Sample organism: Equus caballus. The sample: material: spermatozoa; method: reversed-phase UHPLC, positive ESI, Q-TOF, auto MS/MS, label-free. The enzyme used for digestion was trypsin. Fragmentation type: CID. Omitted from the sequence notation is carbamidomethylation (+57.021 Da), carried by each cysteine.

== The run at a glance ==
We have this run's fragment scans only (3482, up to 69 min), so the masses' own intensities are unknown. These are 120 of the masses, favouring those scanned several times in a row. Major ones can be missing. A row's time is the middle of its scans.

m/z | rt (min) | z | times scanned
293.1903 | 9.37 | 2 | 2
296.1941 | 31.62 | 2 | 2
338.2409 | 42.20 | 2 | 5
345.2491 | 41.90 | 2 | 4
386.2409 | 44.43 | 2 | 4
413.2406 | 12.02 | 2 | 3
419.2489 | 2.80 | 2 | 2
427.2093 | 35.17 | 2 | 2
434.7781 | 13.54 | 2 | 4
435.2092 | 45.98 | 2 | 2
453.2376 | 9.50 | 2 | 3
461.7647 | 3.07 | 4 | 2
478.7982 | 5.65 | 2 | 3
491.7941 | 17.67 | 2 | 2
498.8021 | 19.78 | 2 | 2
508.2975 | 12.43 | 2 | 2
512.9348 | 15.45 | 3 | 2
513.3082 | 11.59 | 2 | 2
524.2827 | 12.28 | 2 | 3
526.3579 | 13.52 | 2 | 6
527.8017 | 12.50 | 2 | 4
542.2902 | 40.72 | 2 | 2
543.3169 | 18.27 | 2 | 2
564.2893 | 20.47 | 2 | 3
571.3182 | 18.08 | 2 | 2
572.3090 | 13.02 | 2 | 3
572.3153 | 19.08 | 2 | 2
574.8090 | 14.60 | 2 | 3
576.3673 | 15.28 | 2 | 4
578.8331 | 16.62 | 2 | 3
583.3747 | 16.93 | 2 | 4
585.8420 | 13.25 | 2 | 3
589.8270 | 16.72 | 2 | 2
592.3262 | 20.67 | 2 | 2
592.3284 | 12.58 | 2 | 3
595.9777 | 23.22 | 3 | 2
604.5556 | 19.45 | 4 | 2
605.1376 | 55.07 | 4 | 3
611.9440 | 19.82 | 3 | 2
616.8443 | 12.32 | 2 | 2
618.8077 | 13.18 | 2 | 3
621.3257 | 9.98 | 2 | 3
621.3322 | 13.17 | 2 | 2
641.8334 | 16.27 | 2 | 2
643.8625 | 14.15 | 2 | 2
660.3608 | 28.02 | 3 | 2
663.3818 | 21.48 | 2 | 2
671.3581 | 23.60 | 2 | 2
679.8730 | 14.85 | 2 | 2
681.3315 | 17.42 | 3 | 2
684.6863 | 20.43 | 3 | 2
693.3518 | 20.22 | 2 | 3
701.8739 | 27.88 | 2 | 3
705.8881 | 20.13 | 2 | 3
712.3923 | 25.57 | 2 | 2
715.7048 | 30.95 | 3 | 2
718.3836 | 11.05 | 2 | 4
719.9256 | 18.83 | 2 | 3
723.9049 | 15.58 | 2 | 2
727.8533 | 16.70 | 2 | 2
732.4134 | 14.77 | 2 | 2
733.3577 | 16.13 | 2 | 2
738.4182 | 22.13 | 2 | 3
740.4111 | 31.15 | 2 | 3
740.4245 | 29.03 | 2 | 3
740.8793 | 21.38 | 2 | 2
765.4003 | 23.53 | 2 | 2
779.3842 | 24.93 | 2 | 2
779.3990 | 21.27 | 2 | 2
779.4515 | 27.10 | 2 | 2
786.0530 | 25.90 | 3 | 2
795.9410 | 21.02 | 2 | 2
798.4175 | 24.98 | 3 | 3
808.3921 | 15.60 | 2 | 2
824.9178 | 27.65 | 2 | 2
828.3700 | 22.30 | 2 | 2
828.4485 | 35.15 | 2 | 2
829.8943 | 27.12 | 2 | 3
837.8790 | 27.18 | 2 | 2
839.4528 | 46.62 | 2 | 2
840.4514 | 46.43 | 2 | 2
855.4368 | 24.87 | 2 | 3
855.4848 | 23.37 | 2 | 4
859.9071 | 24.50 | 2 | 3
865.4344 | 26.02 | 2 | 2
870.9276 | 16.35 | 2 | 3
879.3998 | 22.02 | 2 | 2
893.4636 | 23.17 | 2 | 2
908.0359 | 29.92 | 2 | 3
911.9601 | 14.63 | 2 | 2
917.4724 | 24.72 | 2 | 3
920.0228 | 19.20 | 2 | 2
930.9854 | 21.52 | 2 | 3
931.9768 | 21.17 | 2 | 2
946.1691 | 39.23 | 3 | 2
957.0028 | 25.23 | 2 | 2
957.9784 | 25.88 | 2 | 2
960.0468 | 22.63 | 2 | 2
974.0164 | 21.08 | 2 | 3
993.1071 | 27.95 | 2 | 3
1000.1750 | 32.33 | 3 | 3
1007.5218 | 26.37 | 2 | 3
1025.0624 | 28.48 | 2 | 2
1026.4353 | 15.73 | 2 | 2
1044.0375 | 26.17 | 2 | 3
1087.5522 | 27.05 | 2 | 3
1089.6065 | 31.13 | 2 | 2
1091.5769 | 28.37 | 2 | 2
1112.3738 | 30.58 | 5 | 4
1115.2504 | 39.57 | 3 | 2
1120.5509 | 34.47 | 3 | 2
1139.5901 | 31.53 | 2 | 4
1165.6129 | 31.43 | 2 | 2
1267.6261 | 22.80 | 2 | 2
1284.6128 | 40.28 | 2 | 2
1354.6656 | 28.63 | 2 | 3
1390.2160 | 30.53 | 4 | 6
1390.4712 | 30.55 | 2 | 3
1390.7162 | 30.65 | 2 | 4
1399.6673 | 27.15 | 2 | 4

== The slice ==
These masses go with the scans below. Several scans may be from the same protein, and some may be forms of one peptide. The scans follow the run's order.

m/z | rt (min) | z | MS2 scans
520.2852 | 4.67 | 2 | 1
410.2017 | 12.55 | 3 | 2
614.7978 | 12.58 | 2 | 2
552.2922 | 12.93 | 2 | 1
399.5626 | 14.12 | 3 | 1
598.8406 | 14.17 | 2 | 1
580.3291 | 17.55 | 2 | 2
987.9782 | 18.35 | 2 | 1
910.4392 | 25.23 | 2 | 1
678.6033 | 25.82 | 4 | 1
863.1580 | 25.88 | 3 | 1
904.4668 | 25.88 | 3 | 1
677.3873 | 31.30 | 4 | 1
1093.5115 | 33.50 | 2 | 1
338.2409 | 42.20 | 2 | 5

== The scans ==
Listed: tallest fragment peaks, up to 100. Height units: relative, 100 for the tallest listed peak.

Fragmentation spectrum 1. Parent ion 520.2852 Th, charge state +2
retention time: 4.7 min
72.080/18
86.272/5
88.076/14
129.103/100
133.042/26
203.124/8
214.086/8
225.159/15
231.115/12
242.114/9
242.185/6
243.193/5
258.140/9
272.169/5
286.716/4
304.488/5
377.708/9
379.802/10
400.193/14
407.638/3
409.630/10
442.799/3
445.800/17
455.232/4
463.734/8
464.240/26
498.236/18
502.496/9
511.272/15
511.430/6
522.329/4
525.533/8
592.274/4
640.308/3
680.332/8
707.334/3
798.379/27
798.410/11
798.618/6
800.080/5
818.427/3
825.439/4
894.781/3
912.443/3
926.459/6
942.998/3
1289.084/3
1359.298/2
Putative peptide: not identified

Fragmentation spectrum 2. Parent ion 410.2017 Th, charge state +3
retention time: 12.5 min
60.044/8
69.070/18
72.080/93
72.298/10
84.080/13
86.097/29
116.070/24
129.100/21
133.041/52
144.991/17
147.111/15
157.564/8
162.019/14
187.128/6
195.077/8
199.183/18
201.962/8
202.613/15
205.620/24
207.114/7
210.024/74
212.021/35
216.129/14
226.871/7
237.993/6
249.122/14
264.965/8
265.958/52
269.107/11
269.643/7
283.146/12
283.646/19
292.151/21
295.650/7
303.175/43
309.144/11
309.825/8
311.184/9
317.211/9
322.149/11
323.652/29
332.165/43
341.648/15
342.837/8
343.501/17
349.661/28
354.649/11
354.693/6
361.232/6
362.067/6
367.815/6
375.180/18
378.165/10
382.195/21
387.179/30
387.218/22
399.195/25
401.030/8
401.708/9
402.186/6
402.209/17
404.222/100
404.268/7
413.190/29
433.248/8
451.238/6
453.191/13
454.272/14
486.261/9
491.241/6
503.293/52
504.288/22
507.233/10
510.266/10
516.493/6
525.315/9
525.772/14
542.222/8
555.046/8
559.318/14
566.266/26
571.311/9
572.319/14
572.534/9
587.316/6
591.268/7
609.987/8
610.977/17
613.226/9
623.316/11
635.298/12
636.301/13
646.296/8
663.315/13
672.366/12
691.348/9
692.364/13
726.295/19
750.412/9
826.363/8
Putative peptide: SPHMLCVTQR (confident)
From: Zona pellucida binding protein (ZPBP, A0A3Q2GWC0)
Peak identities: [(60.044, "a1"), (72.080, "imm. V"), (86.097, "imm. L/I"), (133.041, "imm. C(cam)"), (202.613, "y3++"), (283.646, "b5++"), (303.175, "y2"), (322.149, "b3"), (323.652, "y5-NH3++"), (332.165, "y5++"), (354.649, "b6-H2O++"), (404.222, "y3"), (413.190, "b7++"), (453.191, "b4"), (486.261, "y4-NH3"), (503.293, "y4"), (566.266, "b5"), (646.296, "y5-NH3"), (663.315, "y5"), (726.295, "b6")]

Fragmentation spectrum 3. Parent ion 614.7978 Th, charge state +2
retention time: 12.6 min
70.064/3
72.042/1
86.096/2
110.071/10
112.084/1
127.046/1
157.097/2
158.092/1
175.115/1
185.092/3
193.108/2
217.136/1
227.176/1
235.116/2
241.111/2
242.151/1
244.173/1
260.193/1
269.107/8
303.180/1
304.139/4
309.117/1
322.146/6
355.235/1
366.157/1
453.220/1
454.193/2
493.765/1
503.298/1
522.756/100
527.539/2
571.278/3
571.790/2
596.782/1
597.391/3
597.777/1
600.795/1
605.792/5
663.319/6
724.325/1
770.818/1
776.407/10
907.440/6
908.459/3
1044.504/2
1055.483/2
Same neutral mass as scan 2, in a different charge state and at about the same time. Recurring here: scan 2's b3, y2, y4 and y5.
Putative peptide: SPHMLCVTQR (confident)
From: Zona pellucida binding protein (ZPBP, A0A3Q2GWC0)
Peak identities: [(70.064, "imm. P"), (86.096, "imm. L/I"), (110.071, "imm. H"), (157.097, "a2"), (158.092, "y1-NH3"), (185.092, "b2"), (235.116, "internal PH"), (241.111, "internal HM-CO"), (269.107, "internal HM"), (303.180, "y2"), (304.139, "b3-H2O"), (322.146, "b3"), (366.157, "internal PHM"), (503.298, "y4"), (522.756, "y8++"), (571.278, "y9++"), (605.792, "precursor-H2O++"), (663.319, "y5"), (776.407, "y6"), (907.440, "y7"), (1044.504, "y8")]

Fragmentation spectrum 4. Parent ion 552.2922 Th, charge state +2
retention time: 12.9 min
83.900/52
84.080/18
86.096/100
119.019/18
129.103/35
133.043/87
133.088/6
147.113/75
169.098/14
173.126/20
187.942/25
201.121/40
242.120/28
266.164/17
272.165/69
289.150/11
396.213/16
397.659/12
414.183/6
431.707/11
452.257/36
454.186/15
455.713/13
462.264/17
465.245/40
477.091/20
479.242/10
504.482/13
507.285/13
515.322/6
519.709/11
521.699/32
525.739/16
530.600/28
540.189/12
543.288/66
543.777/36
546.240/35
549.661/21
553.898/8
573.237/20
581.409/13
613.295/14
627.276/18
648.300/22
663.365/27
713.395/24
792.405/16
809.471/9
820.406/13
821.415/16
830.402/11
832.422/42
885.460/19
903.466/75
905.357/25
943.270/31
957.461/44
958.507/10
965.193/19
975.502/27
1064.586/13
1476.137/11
Putative peptide: SLALAAAAEHK and a sodium ion in place of a proton (+21.982 Da), position not fixed by the fragments (fairly confident)
From: Sperm equatorial segment protein 1 (SPESP1, A0A3Q2HFA8)
Peak identities: [(84.080, "imm. K-NH3"), (86.096, "imm. L/I"), (129.103, "y1-H2O"), (147.113, "y1"), (173.126, "a2"), (201.121, "b2"), (272.165, "b3"), (479.242, "b10++"), (543.288, "precursor-H2O++"), (543.777, "precursor-NH3++"), (648.300, "y6"), (820.406, "b9"), (832.422, "y8"), (885.460, "y9-H2O"), (903.466, "y9"), (957.461, "b10")]

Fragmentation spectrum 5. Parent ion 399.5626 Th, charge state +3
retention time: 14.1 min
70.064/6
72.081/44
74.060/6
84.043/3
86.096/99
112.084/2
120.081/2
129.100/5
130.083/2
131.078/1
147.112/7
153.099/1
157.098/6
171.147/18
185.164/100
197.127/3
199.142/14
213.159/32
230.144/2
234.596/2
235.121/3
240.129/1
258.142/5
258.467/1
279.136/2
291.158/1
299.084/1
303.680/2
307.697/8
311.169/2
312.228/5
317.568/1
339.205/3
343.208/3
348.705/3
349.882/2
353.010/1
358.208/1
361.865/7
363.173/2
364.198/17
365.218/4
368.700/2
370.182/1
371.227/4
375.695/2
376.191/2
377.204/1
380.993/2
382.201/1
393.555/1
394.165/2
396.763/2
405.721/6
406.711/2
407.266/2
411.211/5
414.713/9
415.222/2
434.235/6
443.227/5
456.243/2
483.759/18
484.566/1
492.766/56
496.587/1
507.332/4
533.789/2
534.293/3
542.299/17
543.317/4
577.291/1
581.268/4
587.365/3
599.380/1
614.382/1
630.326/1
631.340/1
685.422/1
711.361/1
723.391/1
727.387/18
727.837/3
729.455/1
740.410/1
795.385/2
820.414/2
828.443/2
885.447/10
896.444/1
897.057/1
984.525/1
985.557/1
Putative peptide: IVVGTPHQFAK (confident)
From: LRRC37A/B like protein 1 C-terminal domain-containing protein (LOC100063851, A0A9L0T5T2)
Peak identities: [(70.064, "imm. P"), (72.081, "imm. V"), (74.060, "y1++"), (84.043, "imm. Q-NH3"), (86.096, "imm. L/I"), (120.081, "imm. F"), (147.112, "y1"), (157.098, "internal VG"), (171.147, "internal VV-CO"), (185.164, "a2"), (199.142, "internal VV"), (213.159, "b2"), (235.121, "internal PH"), (312.228, "b3"), (364.198, "y6++"), (365.218, "y3"), (393.555, "precursor-H2O+++"), (405.721, "y7-H2O++"), (443.227, "y8++"), (483.759, "y9-H2O++"), (492.766, "y9++"), (533.789, "y10-NH3++"), (542.299, "y10++"), (630.326, "y5"), (727.387, "y6"), (828.443, "y7"), (885.447, "y8"), (984.525, "y9")]

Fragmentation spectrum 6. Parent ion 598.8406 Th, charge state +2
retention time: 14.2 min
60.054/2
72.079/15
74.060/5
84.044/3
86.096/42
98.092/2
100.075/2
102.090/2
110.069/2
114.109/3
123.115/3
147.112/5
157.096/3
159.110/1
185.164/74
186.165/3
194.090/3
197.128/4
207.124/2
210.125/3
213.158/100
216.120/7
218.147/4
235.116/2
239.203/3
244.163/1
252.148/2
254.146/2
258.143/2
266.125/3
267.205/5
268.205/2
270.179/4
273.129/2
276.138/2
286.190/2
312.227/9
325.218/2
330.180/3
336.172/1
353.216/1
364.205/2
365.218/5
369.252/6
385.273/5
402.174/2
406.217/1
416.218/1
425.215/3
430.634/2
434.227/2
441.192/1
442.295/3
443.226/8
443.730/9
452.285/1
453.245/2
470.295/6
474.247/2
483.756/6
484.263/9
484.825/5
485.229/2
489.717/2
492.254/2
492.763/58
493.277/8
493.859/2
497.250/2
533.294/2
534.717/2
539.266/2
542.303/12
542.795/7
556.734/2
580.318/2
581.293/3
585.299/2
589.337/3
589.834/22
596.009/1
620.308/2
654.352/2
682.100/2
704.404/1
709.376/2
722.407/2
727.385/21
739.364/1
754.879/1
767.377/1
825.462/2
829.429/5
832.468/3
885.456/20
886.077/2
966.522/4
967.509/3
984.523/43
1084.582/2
The same neutral mass as scan 5, in a different charge state and at about the same time. Recurring here: that scan's y3, y6, y6++, y8, y8++, y9, y9++ and y10++.
Putative peptide: IVVGTPHQFAK (confident)
From: LRRC37A/B like protein 1 C-terminal domain-containing protein (LOC100063851, A0A9L0T5T2)
Peak identities: [(72.079, "imm. V"), (74.060, "imm. T"), (84.044, "imm. Q-NH3"), (86.096, "imm. L/I"), (110.069, "imm. H"), (147.112, "y1"), (157.096, "internal VG"), (185.164, "a2"), (207.124, "internal PH-CO"), (213.158, "b2"), (218.147, "y2"), (235.116, "internal PH"), (258.143, "internal VGT"), (266.125, "internal HQ"), (312.227, "b3"), (364.205, "y6++"), (365.218, "y3"), (369.252, "b4"), (406.217, "y7-NH3++"), (434.227, "y8-H2O++"), (443.226, "y8++"), (452.285, "b5-H2O"), (470.295, "b5"), (483.756, "y9-H2O++"), (492.763, "y9++"), (493.277, "y4"), (533.294, "y10-H2O++"), (542.303, "y10++"), (589.834, "precursor-H2O++"), (704.404, "b7"), (727.385, "y6"), (832.468, "b8"), (885.456, "y8"), (966.522, "y9-H2O"), (967.509, "y9-NH3"), (984.523, "y9")]

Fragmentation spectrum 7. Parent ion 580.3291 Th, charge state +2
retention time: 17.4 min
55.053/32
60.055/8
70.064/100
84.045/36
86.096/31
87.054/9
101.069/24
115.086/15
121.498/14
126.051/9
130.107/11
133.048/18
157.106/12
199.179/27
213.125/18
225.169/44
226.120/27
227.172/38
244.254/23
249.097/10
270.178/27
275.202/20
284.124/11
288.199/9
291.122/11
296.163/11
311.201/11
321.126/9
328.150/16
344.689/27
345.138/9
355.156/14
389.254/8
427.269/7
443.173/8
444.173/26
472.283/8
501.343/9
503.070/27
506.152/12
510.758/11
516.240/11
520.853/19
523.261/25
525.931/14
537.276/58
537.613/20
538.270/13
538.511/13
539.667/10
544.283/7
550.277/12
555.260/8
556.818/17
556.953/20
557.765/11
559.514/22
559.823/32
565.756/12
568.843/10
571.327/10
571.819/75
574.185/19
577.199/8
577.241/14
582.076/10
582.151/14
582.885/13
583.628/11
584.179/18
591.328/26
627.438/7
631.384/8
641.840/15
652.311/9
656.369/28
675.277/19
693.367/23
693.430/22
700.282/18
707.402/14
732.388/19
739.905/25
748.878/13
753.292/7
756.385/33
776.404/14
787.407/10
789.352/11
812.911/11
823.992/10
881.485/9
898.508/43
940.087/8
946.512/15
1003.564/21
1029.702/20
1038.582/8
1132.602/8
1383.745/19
Putative peptide: RISFSPPLSR (fairly confident)
From: L-amino-acid oxidase (IL4I1, A0A5F5PJ15)
Peak identities: [(70.064, "imm. P"), (86.096, "imm. L/I"), (157.106, "y1-H2O"), (296.163, "b5++"), (344.689, "b6++"), (472.283, "y4"), (571.327, "precursor-H2O++"), (571.819, "precursor-NH3++"), (591.328, "b5"), (656.369, "y6"), (881.485, "b8-NH3"), (898.508, "b8"), (1003.564, "y9")]

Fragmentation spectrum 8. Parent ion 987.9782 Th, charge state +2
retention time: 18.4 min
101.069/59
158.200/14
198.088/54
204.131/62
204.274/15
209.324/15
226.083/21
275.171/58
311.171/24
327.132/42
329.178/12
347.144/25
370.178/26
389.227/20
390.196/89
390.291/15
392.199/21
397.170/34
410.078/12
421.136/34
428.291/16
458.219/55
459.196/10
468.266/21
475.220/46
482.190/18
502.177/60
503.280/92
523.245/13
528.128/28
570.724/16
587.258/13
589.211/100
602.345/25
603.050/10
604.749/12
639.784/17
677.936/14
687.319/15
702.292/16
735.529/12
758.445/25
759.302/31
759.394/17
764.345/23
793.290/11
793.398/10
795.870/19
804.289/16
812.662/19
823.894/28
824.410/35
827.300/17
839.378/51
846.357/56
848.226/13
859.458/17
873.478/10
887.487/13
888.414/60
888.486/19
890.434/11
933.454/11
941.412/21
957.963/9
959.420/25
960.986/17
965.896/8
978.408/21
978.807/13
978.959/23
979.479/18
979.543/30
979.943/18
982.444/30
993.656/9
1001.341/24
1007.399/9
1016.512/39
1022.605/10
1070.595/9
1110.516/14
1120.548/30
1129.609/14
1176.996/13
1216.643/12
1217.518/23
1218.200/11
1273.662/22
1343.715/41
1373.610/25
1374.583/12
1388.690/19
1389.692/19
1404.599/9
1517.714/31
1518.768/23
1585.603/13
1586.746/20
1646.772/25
Putative peptide: LSQEEDGSLEEGVVIDAGK (confident)
From: Chromosome 5 C1orf56 homolog (A0A9L0SLJ4)
Peak identities: [(101.069, "imm. Q"), (204.131, "y2"), (275.171, "y3"), (311.171, "b3-H2O"), (329.178, "b3"), (390.196, "y4"), (458.219, "b4"), (502.177, "internal QEED"), (503.280, "y5"), (587.258, "b5"), (602.345, "y6"), (702.292, "b6"), (758.445, "y8"), (759.302, "b7"), (823.894, "y16++"), (846.357, "b8"), (887.487, "y9"), (941.412, "b9-H2O"), (959.420, "b9"), (978.959, "precursor-H2O++"), (979.479, "precursor-NH3++"), (1016.512, "y10"), (1129.609, "y11"), (1216.643, "y12"), (1217.518, "b11"), (1273.662, "y13"), (1373.610, "b13"), (1388.690, "y14"), (1389.692, "y14 isotope"), (1517.714, "y15"), (1646.772, "y16")]

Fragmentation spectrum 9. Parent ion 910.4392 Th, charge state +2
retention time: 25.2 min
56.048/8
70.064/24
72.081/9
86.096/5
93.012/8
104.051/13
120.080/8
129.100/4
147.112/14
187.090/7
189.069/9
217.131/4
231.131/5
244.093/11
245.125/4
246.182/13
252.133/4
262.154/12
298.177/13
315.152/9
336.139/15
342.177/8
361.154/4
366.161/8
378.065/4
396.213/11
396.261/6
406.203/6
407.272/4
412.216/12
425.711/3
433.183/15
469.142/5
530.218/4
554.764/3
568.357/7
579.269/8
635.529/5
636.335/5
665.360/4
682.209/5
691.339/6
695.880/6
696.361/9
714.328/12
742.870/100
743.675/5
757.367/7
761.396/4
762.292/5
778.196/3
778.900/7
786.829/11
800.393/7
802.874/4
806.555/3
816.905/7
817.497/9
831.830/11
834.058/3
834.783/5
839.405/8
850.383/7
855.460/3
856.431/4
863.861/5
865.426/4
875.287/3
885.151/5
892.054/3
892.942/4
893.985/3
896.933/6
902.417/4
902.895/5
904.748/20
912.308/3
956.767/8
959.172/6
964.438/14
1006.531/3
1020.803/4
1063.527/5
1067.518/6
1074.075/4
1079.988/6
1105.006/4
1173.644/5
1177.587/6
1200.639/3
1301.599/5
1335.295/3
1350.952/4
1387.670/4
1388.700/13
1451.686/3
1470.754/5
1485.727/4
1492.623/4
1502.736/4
Putative peptide: MGFPPNIVDSAAENMVK (confident)
From: Succinate-CoA ligase subunit beta (K9K3V9)
Peak identities: [(70.064, "imm. P"), (72.081, "imm. V"), (86.096, "imm. L/I"), (104.051, "imm. M"), (120.080, "imm. F"), (147.112, "y1"), (189.069, "b2"), (246.182, "y2"), (336.139, "b3"), (342.177, "internal FPP"), (433.183, "b4"), (636.335, "internal PPNIVD"), (691.339, "y6"), (742.870, "y14++"), (757.367, "b7"), (839.405, "b8-NH3"), (856.431, "b8"), (964.438, "y9"), (1063.527, "y10"), (1387.670, "y13")]

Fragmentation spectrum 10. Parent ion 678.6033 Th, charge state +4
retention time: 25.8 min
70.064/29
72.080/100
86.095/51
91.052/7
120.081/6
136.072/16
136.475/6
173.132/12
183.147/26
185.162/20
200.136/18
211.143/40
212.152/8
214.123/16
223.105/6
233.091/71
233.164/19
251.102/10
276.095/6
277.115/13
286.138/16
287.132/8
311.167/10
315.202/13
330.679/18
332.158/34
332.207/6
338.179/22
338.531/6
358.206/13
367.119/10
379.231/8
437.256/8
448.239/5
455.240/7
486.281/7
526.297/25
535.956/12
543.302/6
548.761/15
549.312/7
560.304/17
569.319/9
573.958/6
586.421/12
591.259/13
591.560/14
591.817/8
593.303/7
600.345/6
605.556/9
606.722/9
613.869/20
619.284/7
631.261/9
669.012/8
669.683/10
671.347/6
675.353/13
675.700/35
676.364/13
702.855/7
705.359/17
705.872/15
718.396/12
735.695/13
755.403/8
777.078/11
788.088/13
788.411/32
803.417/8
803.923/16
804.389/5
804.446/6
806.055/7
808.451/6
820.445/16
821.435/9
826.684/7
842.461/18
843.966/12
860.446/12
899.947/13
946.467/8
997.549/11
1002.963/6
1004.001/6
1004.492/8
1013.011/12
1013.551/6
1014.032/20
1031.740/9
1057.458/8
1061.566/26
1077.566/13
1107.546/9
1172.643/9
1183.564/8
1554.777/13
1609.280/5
Putative peptide: YSVPLFIDGNPVLLSHHNVVGDYR (fairly confident)
From: F-actin-capping protein subunit alpha (LOC111773936, A0A3Q2HB92)
Peak identities: [(70.064, "imm. P"), (72.080, "imm. V"), (86.095, "imm. L/I"), (120.081, "imm. F"), (136.072, "imm. Y"), (223.105, "a2"), (233.091, "b2-H2O"), (251.102, "b2"), (286.138, "internal IDG"), (311.167, "internal NPV"), (332.158, "b3-H2O"), (338.179, "y2"), (535.956, "y14+++"), (548.761, "y9++"), (560.304, "b5"), (573.958, "y15+++"), (669.012, "y18+++"), (705.359, "y12++"), (788.088, "y21+++"), (803.417, "y14++"), (804.389, "y7-H2O"), (820.445, "b7"), (860.446, "y15++"), (946.467, "y17++"), (1183.564, "y10")]

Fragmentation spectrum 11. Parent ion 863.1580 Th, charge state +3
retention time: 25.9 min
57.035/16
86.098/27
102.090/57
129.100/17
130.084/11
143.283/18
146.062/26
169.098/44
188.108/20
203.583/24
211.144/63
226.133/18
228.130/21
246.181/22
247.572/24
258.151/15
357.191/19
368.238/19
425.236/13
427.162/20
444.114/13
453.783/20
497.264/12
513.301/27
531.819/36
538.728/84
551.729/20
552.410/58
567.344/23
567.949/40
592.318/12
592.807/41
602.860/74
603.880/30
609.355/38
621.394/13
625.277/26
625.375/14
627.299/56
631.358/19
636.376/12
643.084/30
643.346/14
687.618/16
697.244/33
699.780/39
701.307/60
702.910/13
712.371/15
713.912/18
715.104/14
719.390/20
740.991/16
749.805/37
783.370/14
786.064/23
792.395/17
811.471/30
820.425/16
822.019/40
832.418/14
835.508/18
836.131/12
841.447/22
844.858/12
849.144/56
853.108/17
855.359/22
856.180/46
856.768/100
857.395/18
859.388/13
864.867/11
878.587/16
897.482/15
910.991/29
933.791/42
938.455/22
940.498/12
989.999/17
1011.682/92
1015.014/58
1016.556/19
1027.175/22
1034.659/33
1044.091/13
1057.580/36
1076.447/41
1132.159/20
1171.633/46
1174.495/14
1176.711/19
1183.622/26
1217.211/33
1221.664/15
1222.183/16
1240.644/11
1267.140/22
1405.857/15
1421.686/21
Putative peptide: GVAGALRPLVQAAVTPAPEPPVLDVK, carrying a sodium ion in place of a proton (+21.982 Da) at an undetermined site (tentative)
From: Cytochrome b-c1 complex subunit Rieske, mitochondrial (UQCRFS1, F6QGE9), if the peptide is right
Peak identities: [(86.098, "imm. L/I"), (129.100, "a2"), (130.084, "y1-NH3"), (228.130, "b3"), (246.181, "y2"), (531.819, "b11++"), (567.344, "b12++"), (592.318, "y11++"), (602.860, "b13++"), (625.375, "b7"), (702.910, "b15++"), (719.390, "y14-NH3++"), (835.508, "b9"), (910.991, "b19++"), (1057.580, "b22++"), (1171.633, "b24++"), (1183.622, "y11")]

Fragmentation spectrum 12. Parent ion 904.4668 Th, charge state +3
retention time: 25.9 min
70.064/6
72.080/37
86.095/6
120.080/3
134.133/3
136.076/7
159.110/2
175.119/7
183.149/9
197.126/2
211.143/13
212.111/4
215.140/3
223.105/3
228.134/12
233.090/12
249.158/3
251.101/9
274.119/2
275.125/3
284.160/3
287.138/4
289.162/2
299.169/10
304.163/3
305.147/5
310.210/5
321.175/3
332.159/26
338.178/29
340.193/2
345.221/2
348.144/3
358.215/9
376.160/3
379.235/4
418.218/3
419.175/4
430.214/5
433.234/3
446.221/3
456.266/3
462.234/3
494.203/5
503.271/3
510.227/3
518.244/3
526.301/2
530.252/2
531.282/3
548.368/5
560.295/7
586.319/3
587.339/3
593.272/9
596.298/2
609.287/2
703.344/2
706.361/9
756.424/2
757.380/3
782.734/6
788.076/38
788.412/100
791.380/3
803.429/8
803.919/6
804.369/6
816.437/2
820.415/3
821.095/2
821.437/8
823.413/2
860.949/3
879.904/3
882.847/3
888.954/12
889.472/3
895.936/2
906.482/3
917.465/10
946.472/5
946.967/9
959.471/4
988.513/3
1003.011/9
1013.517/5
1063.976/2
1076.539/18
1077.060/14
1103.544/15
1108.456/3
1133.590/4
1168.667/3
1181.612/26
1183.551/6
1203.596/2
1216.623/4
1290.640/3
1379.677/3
The same neutral mass as scan 10, at another charge and at about the same time. Recurring here: that scan's b2, b5, y2, y10, y14++, y17++ and y21+++.
Putative peptide: YSVPLFIDGNPVLLSHHNVVGDYR (confident)
From: F-actin-capping protein subunit alpha (LOC111773936, A0A3Q2HB92)
Peak identities: [(70.064, "imm. P"), (72.080, "imm. V"), (86.095, "imm. L/I"), (120.080, "imm. F"), (136.076, "imm. Y"), (175.119, "y1"), (223.105, "a2"), (233.090, "b2-H2O"), (251.101, "b2"), (284.160, "internal SVP"), (305.147, "y5++"), (310.210, "internal VPL"), (332.159, "b3-H2O"), (338.178, "y2"), (510.227, "y4"), (560.295, "b5"), (586.319, "internal PLFID"), (609.287, "y5"), (788.076, "y21+++"), (788.412, "y21+++ isotope"), (803.429, "y14++"), (821.095, "y22+++"), (888.954, "y16++"), (917.465, "b8-H2O"), (946.472, "y17++"), (946.967, "y17++ isotope"), (959.471, "y8"), (1003.011, "y18++"), (1076.539, "y19++"), (1181.612, "y21++"), (1183.551, "y10"), (1203.596, "b11")]
Another precursor seems to contribute: VQAMYIWIDGTGEGLR (2+, m/z 904.95): b2 228.134, b3 299.169, y3 345.221, y5 531.282, b5 593.272, y10 1103.544, y11 1216.623, y12 1379.677

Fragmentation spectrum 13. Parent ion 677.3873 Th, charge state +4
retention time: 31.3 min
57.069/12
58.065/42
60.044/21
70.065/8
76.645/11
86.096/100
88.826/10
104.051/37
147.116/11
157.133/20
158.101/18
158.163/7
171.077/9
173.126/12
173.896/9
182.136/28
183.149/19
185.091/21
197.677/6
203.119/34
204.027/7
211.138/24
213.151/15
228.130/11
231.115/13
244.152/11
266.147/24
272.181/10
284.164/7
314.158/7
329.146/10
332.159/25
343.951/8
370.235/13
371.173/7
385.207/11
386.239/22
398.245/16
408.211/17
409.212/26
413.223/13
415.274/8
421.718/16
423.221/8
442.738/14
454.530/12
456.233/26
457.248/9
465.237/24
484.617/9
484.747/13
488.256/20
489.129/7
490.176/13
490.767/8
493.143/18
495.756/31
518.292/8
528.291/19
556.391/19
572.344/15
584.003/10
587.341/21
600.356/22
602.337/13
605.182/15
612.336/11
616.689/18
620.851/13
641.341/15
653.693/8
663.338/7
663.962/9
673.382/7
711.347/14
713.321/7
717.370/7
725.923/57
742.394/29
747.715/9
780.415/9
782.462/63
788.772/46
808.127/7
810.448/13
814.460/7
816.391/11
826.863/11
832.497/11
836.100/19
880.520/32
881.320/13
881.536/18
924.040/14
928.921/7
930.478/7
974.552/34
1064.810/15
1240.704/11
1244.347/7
Putative peptide: MVTVGIASTSPVLPLPDVMLLARPTK (fairly confident)
From: Golgi associated RAB2B interactor family member 3 (GARIN3, A0A9L0SY79)
Peak identities: [(60.044, "imm. S"), (70.065, "imm. P"), (86.096, "imm. L/I"), (104.051, "imm. M"), (203.119, "a2"), (231.115, "b2"), (314.158, "b3-H2O"), (332.159, "b3"), (385.207, "internal TSPV"), (413.223, "b4-H2O"), (423.221, "internal PLPD"), (488.256, "b5"), (572.344, "y5"), (587.341, "y16+++"), (612.336, "y11-NH3++"), (620.851, "y11++"), (725.923, "y13++"), (782.462, "y14++"), (880.520, "y16++"), (924.040, "y17++"), (974.552, "y18++"), (1240.704, "y11")]

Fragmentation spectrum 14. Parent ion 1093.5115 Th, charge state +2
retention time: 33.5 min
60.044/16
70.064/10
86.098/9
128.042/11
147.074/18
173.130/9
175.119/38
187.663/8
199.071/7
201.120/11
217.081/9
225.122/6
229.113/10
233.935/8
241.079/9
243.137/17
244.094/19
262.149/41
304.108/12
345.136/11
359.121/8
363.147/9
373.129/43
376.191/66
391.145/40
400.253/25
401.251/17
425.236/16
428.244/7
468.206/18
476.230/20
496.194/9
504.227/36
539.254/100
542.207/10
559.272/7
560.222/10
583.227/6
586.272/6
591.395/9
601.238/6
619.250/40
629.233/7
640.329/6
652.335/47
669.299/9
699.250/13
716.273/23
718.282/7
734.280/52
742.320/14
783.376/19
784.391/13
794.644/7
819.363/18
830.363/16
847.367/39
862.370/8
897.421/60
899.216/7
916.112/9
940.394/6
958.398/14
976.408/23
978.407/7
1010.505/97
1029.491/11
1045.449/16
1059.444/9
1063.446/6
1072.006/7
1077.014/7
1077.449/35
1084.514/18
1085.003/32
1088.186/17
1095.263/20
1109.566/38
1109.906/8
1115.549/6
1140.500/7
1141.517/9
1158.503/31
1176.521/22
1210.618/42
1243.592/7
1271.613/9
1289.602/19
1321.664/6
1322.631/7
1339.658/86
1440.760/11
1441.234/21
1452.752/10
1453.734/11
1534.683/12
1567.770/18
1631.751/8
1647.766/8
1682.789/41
Putative peptide: SSSEIDDIETVINMLYNSR (confident)
From: Sperm equatorial segment protein 1 (SPESP1, A0A3Q2HFA8)
Peak identities: [(60.044, "a1"), (86.098, "imm. L/I"), (147.074, "a2"), (175.119, "y1"), (199.071, "internal SE-H2O"), (201.120, "internal TV"), (217.081, "internal SE"), (244.094, "b3-H2O"), (262.149, "y2"), (363.147, "a4"), (373.129, "b4-H2O"), (376.191, "y3"), (391.145, "b4"), (428.244, "internal TVIN"), (476.230, "a5"), (504.227, "b5"), (539.254, "y4"), (601.238, "b6-H2O"), (619.250, "b6"), (652.335, "y5"), (716.273, "b7-H2O"), (734.280, "b7"), (783.376, "y6"), (784.391, "y13++"), (819.363, "a8"), (847.367, "b8"), (897.421, "y7"), (958.398, "b9-H2O"), (976.408, "b9"), (1010.505, "y8"), (1059.444, "b10-H2O"), (1077.449, "b10"), (1084.514, "precursor-H2O++"), (1085.003, "precursor-NH3++"), (1109.566, "y9"), (1158.503, "b11-H2O"), (1176.521, "b11"), (1210.618, "y10"), (1289.602, "b12"), (1322.631, "y11-NH3"), (1339.658, "y11"), (1452.752, "y12"), (1534.683, "b14"), (1567.770, "y13"), (1647.766, "b15"), (1682.789, "y14")]

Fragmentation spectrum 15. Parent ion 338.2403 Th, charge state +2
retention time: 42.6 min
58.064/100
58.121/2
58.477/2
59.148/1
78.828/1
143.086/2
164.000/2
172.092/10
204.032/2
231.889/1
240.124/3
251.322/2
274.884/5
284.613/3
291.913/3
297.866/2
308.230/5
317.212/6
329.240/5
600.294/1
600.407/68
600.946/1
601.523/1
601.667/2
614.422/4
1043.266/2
Putative peptide: not identified

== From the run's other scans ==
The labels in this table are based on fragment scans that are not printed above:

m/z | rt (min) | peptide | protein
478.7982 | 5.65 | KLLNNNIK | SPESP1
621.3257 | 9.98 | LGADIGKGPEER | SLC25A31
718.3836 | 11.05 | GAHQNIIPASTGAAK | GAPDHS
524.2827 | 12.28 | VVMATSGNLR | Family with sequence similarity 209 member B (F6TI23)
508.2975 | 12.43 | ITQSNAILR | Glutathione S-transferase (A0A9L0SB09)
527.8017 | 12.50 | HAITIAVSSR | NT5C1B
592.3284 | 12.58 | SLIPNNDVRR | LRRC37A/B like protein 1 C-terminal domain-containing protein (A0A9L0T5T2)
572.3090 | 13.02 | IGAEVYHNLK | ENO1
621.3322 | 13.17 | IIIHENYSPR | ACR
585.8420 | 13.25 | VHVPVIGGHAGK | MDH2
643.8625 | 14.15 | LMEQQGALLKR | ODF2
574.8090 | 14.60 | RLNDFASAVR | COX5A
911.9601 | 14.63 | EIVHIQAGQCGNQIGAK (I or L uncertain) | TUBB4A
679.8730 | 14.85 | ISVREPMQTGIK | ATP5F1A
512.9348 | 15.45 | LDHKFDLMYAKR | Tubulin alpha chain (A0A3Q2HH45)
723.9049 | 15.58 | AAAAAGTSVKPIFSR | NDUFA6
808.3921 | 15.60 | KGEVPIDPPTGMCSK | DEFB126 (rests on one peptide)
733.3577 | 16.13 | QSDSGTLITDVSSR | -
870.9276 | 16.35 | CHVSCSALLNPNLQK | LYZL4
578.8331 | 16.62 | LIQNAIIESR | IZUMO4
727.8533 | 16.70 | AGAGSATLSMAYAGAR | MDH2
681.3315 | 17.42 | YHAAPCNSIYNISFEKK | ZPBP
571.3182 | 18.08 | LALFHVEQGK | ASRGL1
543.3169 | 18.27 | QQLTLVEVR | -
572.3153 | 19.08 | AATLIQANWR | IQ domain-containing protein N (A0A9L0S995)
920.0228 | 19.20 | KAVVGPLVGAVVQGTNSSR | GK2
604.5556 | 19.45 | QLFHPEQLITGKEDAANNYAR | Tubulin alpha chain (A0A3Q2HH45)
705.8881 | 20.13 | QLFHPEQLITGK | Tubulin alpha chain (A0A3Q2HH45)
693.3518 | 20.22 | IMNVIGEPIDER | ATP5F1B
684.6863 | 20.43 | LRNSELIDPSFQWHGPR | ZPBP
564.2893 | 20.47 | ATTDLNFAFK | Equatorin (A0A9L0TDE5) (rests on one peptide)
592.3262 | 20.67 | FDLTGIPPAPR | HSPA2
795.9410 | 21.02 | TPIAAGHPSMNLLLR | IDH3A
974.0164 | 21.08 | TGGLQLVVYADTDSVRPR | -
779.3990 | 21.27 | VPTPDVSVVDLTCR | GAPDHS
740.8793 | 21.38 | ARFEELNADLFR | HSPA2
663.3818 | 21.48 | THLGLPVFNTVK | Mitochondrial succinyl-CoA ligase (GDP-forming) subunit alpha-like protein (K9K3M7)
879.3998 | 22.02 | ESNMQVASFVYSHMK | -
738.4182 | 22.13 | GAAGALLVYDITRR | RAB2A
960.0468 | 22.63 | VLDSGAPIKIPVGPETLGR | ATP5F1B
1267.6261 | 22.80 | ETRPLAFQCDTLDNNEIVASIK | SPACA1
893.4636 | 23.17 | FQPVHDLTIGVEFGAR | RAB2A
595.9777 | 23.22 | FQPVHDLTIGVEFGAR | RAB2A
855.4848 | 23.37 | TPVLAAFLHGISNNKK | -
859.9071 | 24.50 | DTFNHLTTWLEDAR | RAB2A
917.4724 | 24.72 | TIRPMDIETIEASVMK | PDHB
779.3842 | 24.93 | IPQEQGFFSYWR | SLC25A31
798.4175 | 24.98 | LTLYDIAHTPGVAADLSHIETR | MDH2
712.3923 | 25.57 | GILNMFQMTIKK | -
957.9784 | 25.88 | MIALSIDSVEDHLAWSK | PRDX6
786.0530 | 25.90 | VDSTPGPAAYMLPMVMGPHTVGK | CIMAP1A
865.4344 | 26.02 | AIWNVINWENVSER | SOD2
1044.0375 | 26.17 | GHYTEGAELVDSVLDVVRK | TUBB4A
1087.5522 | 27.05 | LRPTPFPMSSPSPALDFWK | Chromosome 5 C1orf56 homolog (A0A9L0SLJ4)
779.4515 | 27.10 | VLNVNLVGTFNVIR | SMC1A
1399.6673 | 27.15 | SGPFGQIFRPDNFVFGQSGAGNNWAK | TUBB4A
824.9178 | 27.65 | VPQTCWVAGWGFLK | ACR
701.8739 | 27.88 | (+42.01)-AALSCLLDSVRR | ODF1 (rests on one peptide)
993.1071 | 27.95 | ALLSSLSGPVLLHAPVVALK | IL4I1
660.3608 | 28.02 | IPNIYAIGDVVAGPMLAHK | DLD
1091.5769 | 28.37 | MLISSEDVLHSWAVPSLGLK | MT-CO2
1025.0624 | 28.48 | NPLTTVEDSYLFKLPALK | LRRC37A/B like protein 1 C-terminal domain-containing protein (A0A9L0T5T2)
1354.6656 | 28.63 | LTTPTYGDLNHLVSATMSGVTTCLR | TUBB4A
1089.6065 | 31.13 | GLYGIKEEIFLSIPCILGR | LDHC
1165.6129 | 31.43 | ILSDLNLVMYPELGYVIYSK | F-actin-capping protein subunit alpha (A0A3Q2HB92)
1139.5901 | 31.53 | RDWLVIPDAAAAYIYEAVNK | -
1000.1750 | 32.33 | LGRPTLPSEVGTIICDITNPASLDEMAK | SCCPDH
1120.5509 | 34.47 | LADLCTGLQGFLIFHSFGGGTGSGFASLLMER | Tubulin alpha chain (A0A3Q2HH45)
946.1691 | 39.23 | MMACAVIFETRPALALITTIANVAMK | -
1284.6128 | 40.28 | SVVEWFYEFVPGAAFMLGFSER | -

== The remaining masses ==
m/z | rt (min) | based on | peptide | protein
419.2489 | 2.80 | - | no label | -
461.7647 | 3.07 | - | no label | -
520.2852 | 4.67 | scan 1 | no label | -
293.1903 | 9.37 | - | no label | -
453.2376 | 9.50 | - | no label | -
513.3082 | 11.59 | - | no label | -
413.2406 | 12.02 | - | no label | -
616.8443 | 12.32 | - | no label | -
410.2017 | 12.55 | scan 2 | SPHMLCVTQR | ZPBP
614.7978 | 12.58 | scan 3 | SPHMLCVTQR | ZPBP
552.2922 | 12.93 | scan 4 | SLALAAAAEHK plus a sodium ion in place of a proton (+21.982 Da), site not determined | SPESP1
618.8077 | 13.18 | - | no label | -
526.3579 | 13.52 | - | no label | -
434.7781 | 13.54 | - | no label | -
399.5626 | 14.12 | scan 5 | IVVGTPHQFAK | LRRC37A/B like protein 1 C-terminal domain-containing protein (A0A9L0T5T2)
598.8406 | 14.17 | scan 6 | IVVGTPHQFAK | LRRC37A/B like protein 1 C-terminal domain-containing protein (A0A9L0T5T2)
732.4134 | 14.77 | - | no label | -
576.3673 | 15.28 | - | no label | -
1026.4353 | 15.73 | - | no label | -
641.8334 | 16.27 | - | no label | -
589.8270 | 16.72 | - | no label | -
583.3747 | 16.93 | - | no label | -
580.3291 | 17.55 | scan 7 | RISFSPPLSR | IL4I1
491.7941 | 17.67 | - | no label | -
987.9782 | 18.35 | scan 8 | LSQEEDGSLEEGVVIDAGK | Chromosome 5 C1orf56 homolog (A0A9L0SLJ4)
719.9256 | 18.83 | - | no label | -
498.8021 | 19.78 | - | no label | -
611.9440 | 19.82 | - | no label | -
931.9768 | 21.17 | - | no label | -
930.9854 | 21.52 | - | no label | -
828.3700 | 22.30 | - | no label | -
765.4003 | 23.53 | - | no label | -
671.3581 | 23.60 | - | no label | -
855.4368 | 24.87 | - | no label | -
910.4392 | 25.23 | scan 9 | MGFPPNIVDSAAENMVK | Succinate-CoA ligase subunit beta (K9K3V9)
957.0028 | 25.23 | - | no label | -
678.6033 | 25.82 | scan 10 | YSVPLFIDGNPVLLSHHNVVGDYR | F-actin-capping protein subunit alpha (A0A3Q2HB92)
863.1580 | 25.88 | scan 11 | GVAGALRPLVQAAVTPAPEPPVLDVK, carrying a sodium ion in place of a proton (+21.982 Da) at an undetermined site (only a guess) | UQCRFS1, if the peptide is right
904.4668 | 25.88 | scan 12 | YSVPLFIDGNPVLLSHHNVVGDYR | F-actin-capping protein subunit alpha (A0A3Q2HB92)
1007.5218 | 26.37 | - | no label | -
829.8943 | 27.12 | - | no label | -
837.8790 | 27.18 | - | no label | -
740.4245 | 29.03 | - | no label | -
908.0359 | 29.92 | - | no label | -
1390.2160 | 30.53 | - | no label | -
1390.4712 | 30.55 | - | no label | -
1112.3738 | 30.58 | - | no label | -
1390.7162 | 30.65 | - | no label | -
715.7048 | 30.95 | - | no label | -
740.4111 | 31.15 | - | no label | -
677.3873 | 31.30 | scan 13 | MVTVGIASTSPVLPLPDVMLLARPTK | GARIN3
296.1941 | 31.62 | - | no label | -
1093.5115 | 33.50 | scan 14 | SSSEIDDIETVINMLYNSR | SPESP1
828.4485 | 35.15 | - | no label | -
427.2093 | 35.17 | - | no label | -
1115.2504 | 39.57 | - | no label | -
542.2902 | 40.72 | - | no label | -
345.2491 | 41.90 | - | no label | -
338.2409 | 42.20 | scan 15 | no label | -
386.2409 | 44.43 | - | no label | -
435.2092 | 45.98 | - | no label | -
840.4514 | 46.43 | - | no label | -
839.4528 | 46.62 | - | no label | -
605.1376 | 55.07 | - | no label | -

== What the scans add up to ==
- Scans 4 and 14: 2 peptides of Sperm equatorial segment protein 1 (SPESP1, A0A3Q2HFA8). These scans cover residues 253-263 and 278-296 of its 355 residues.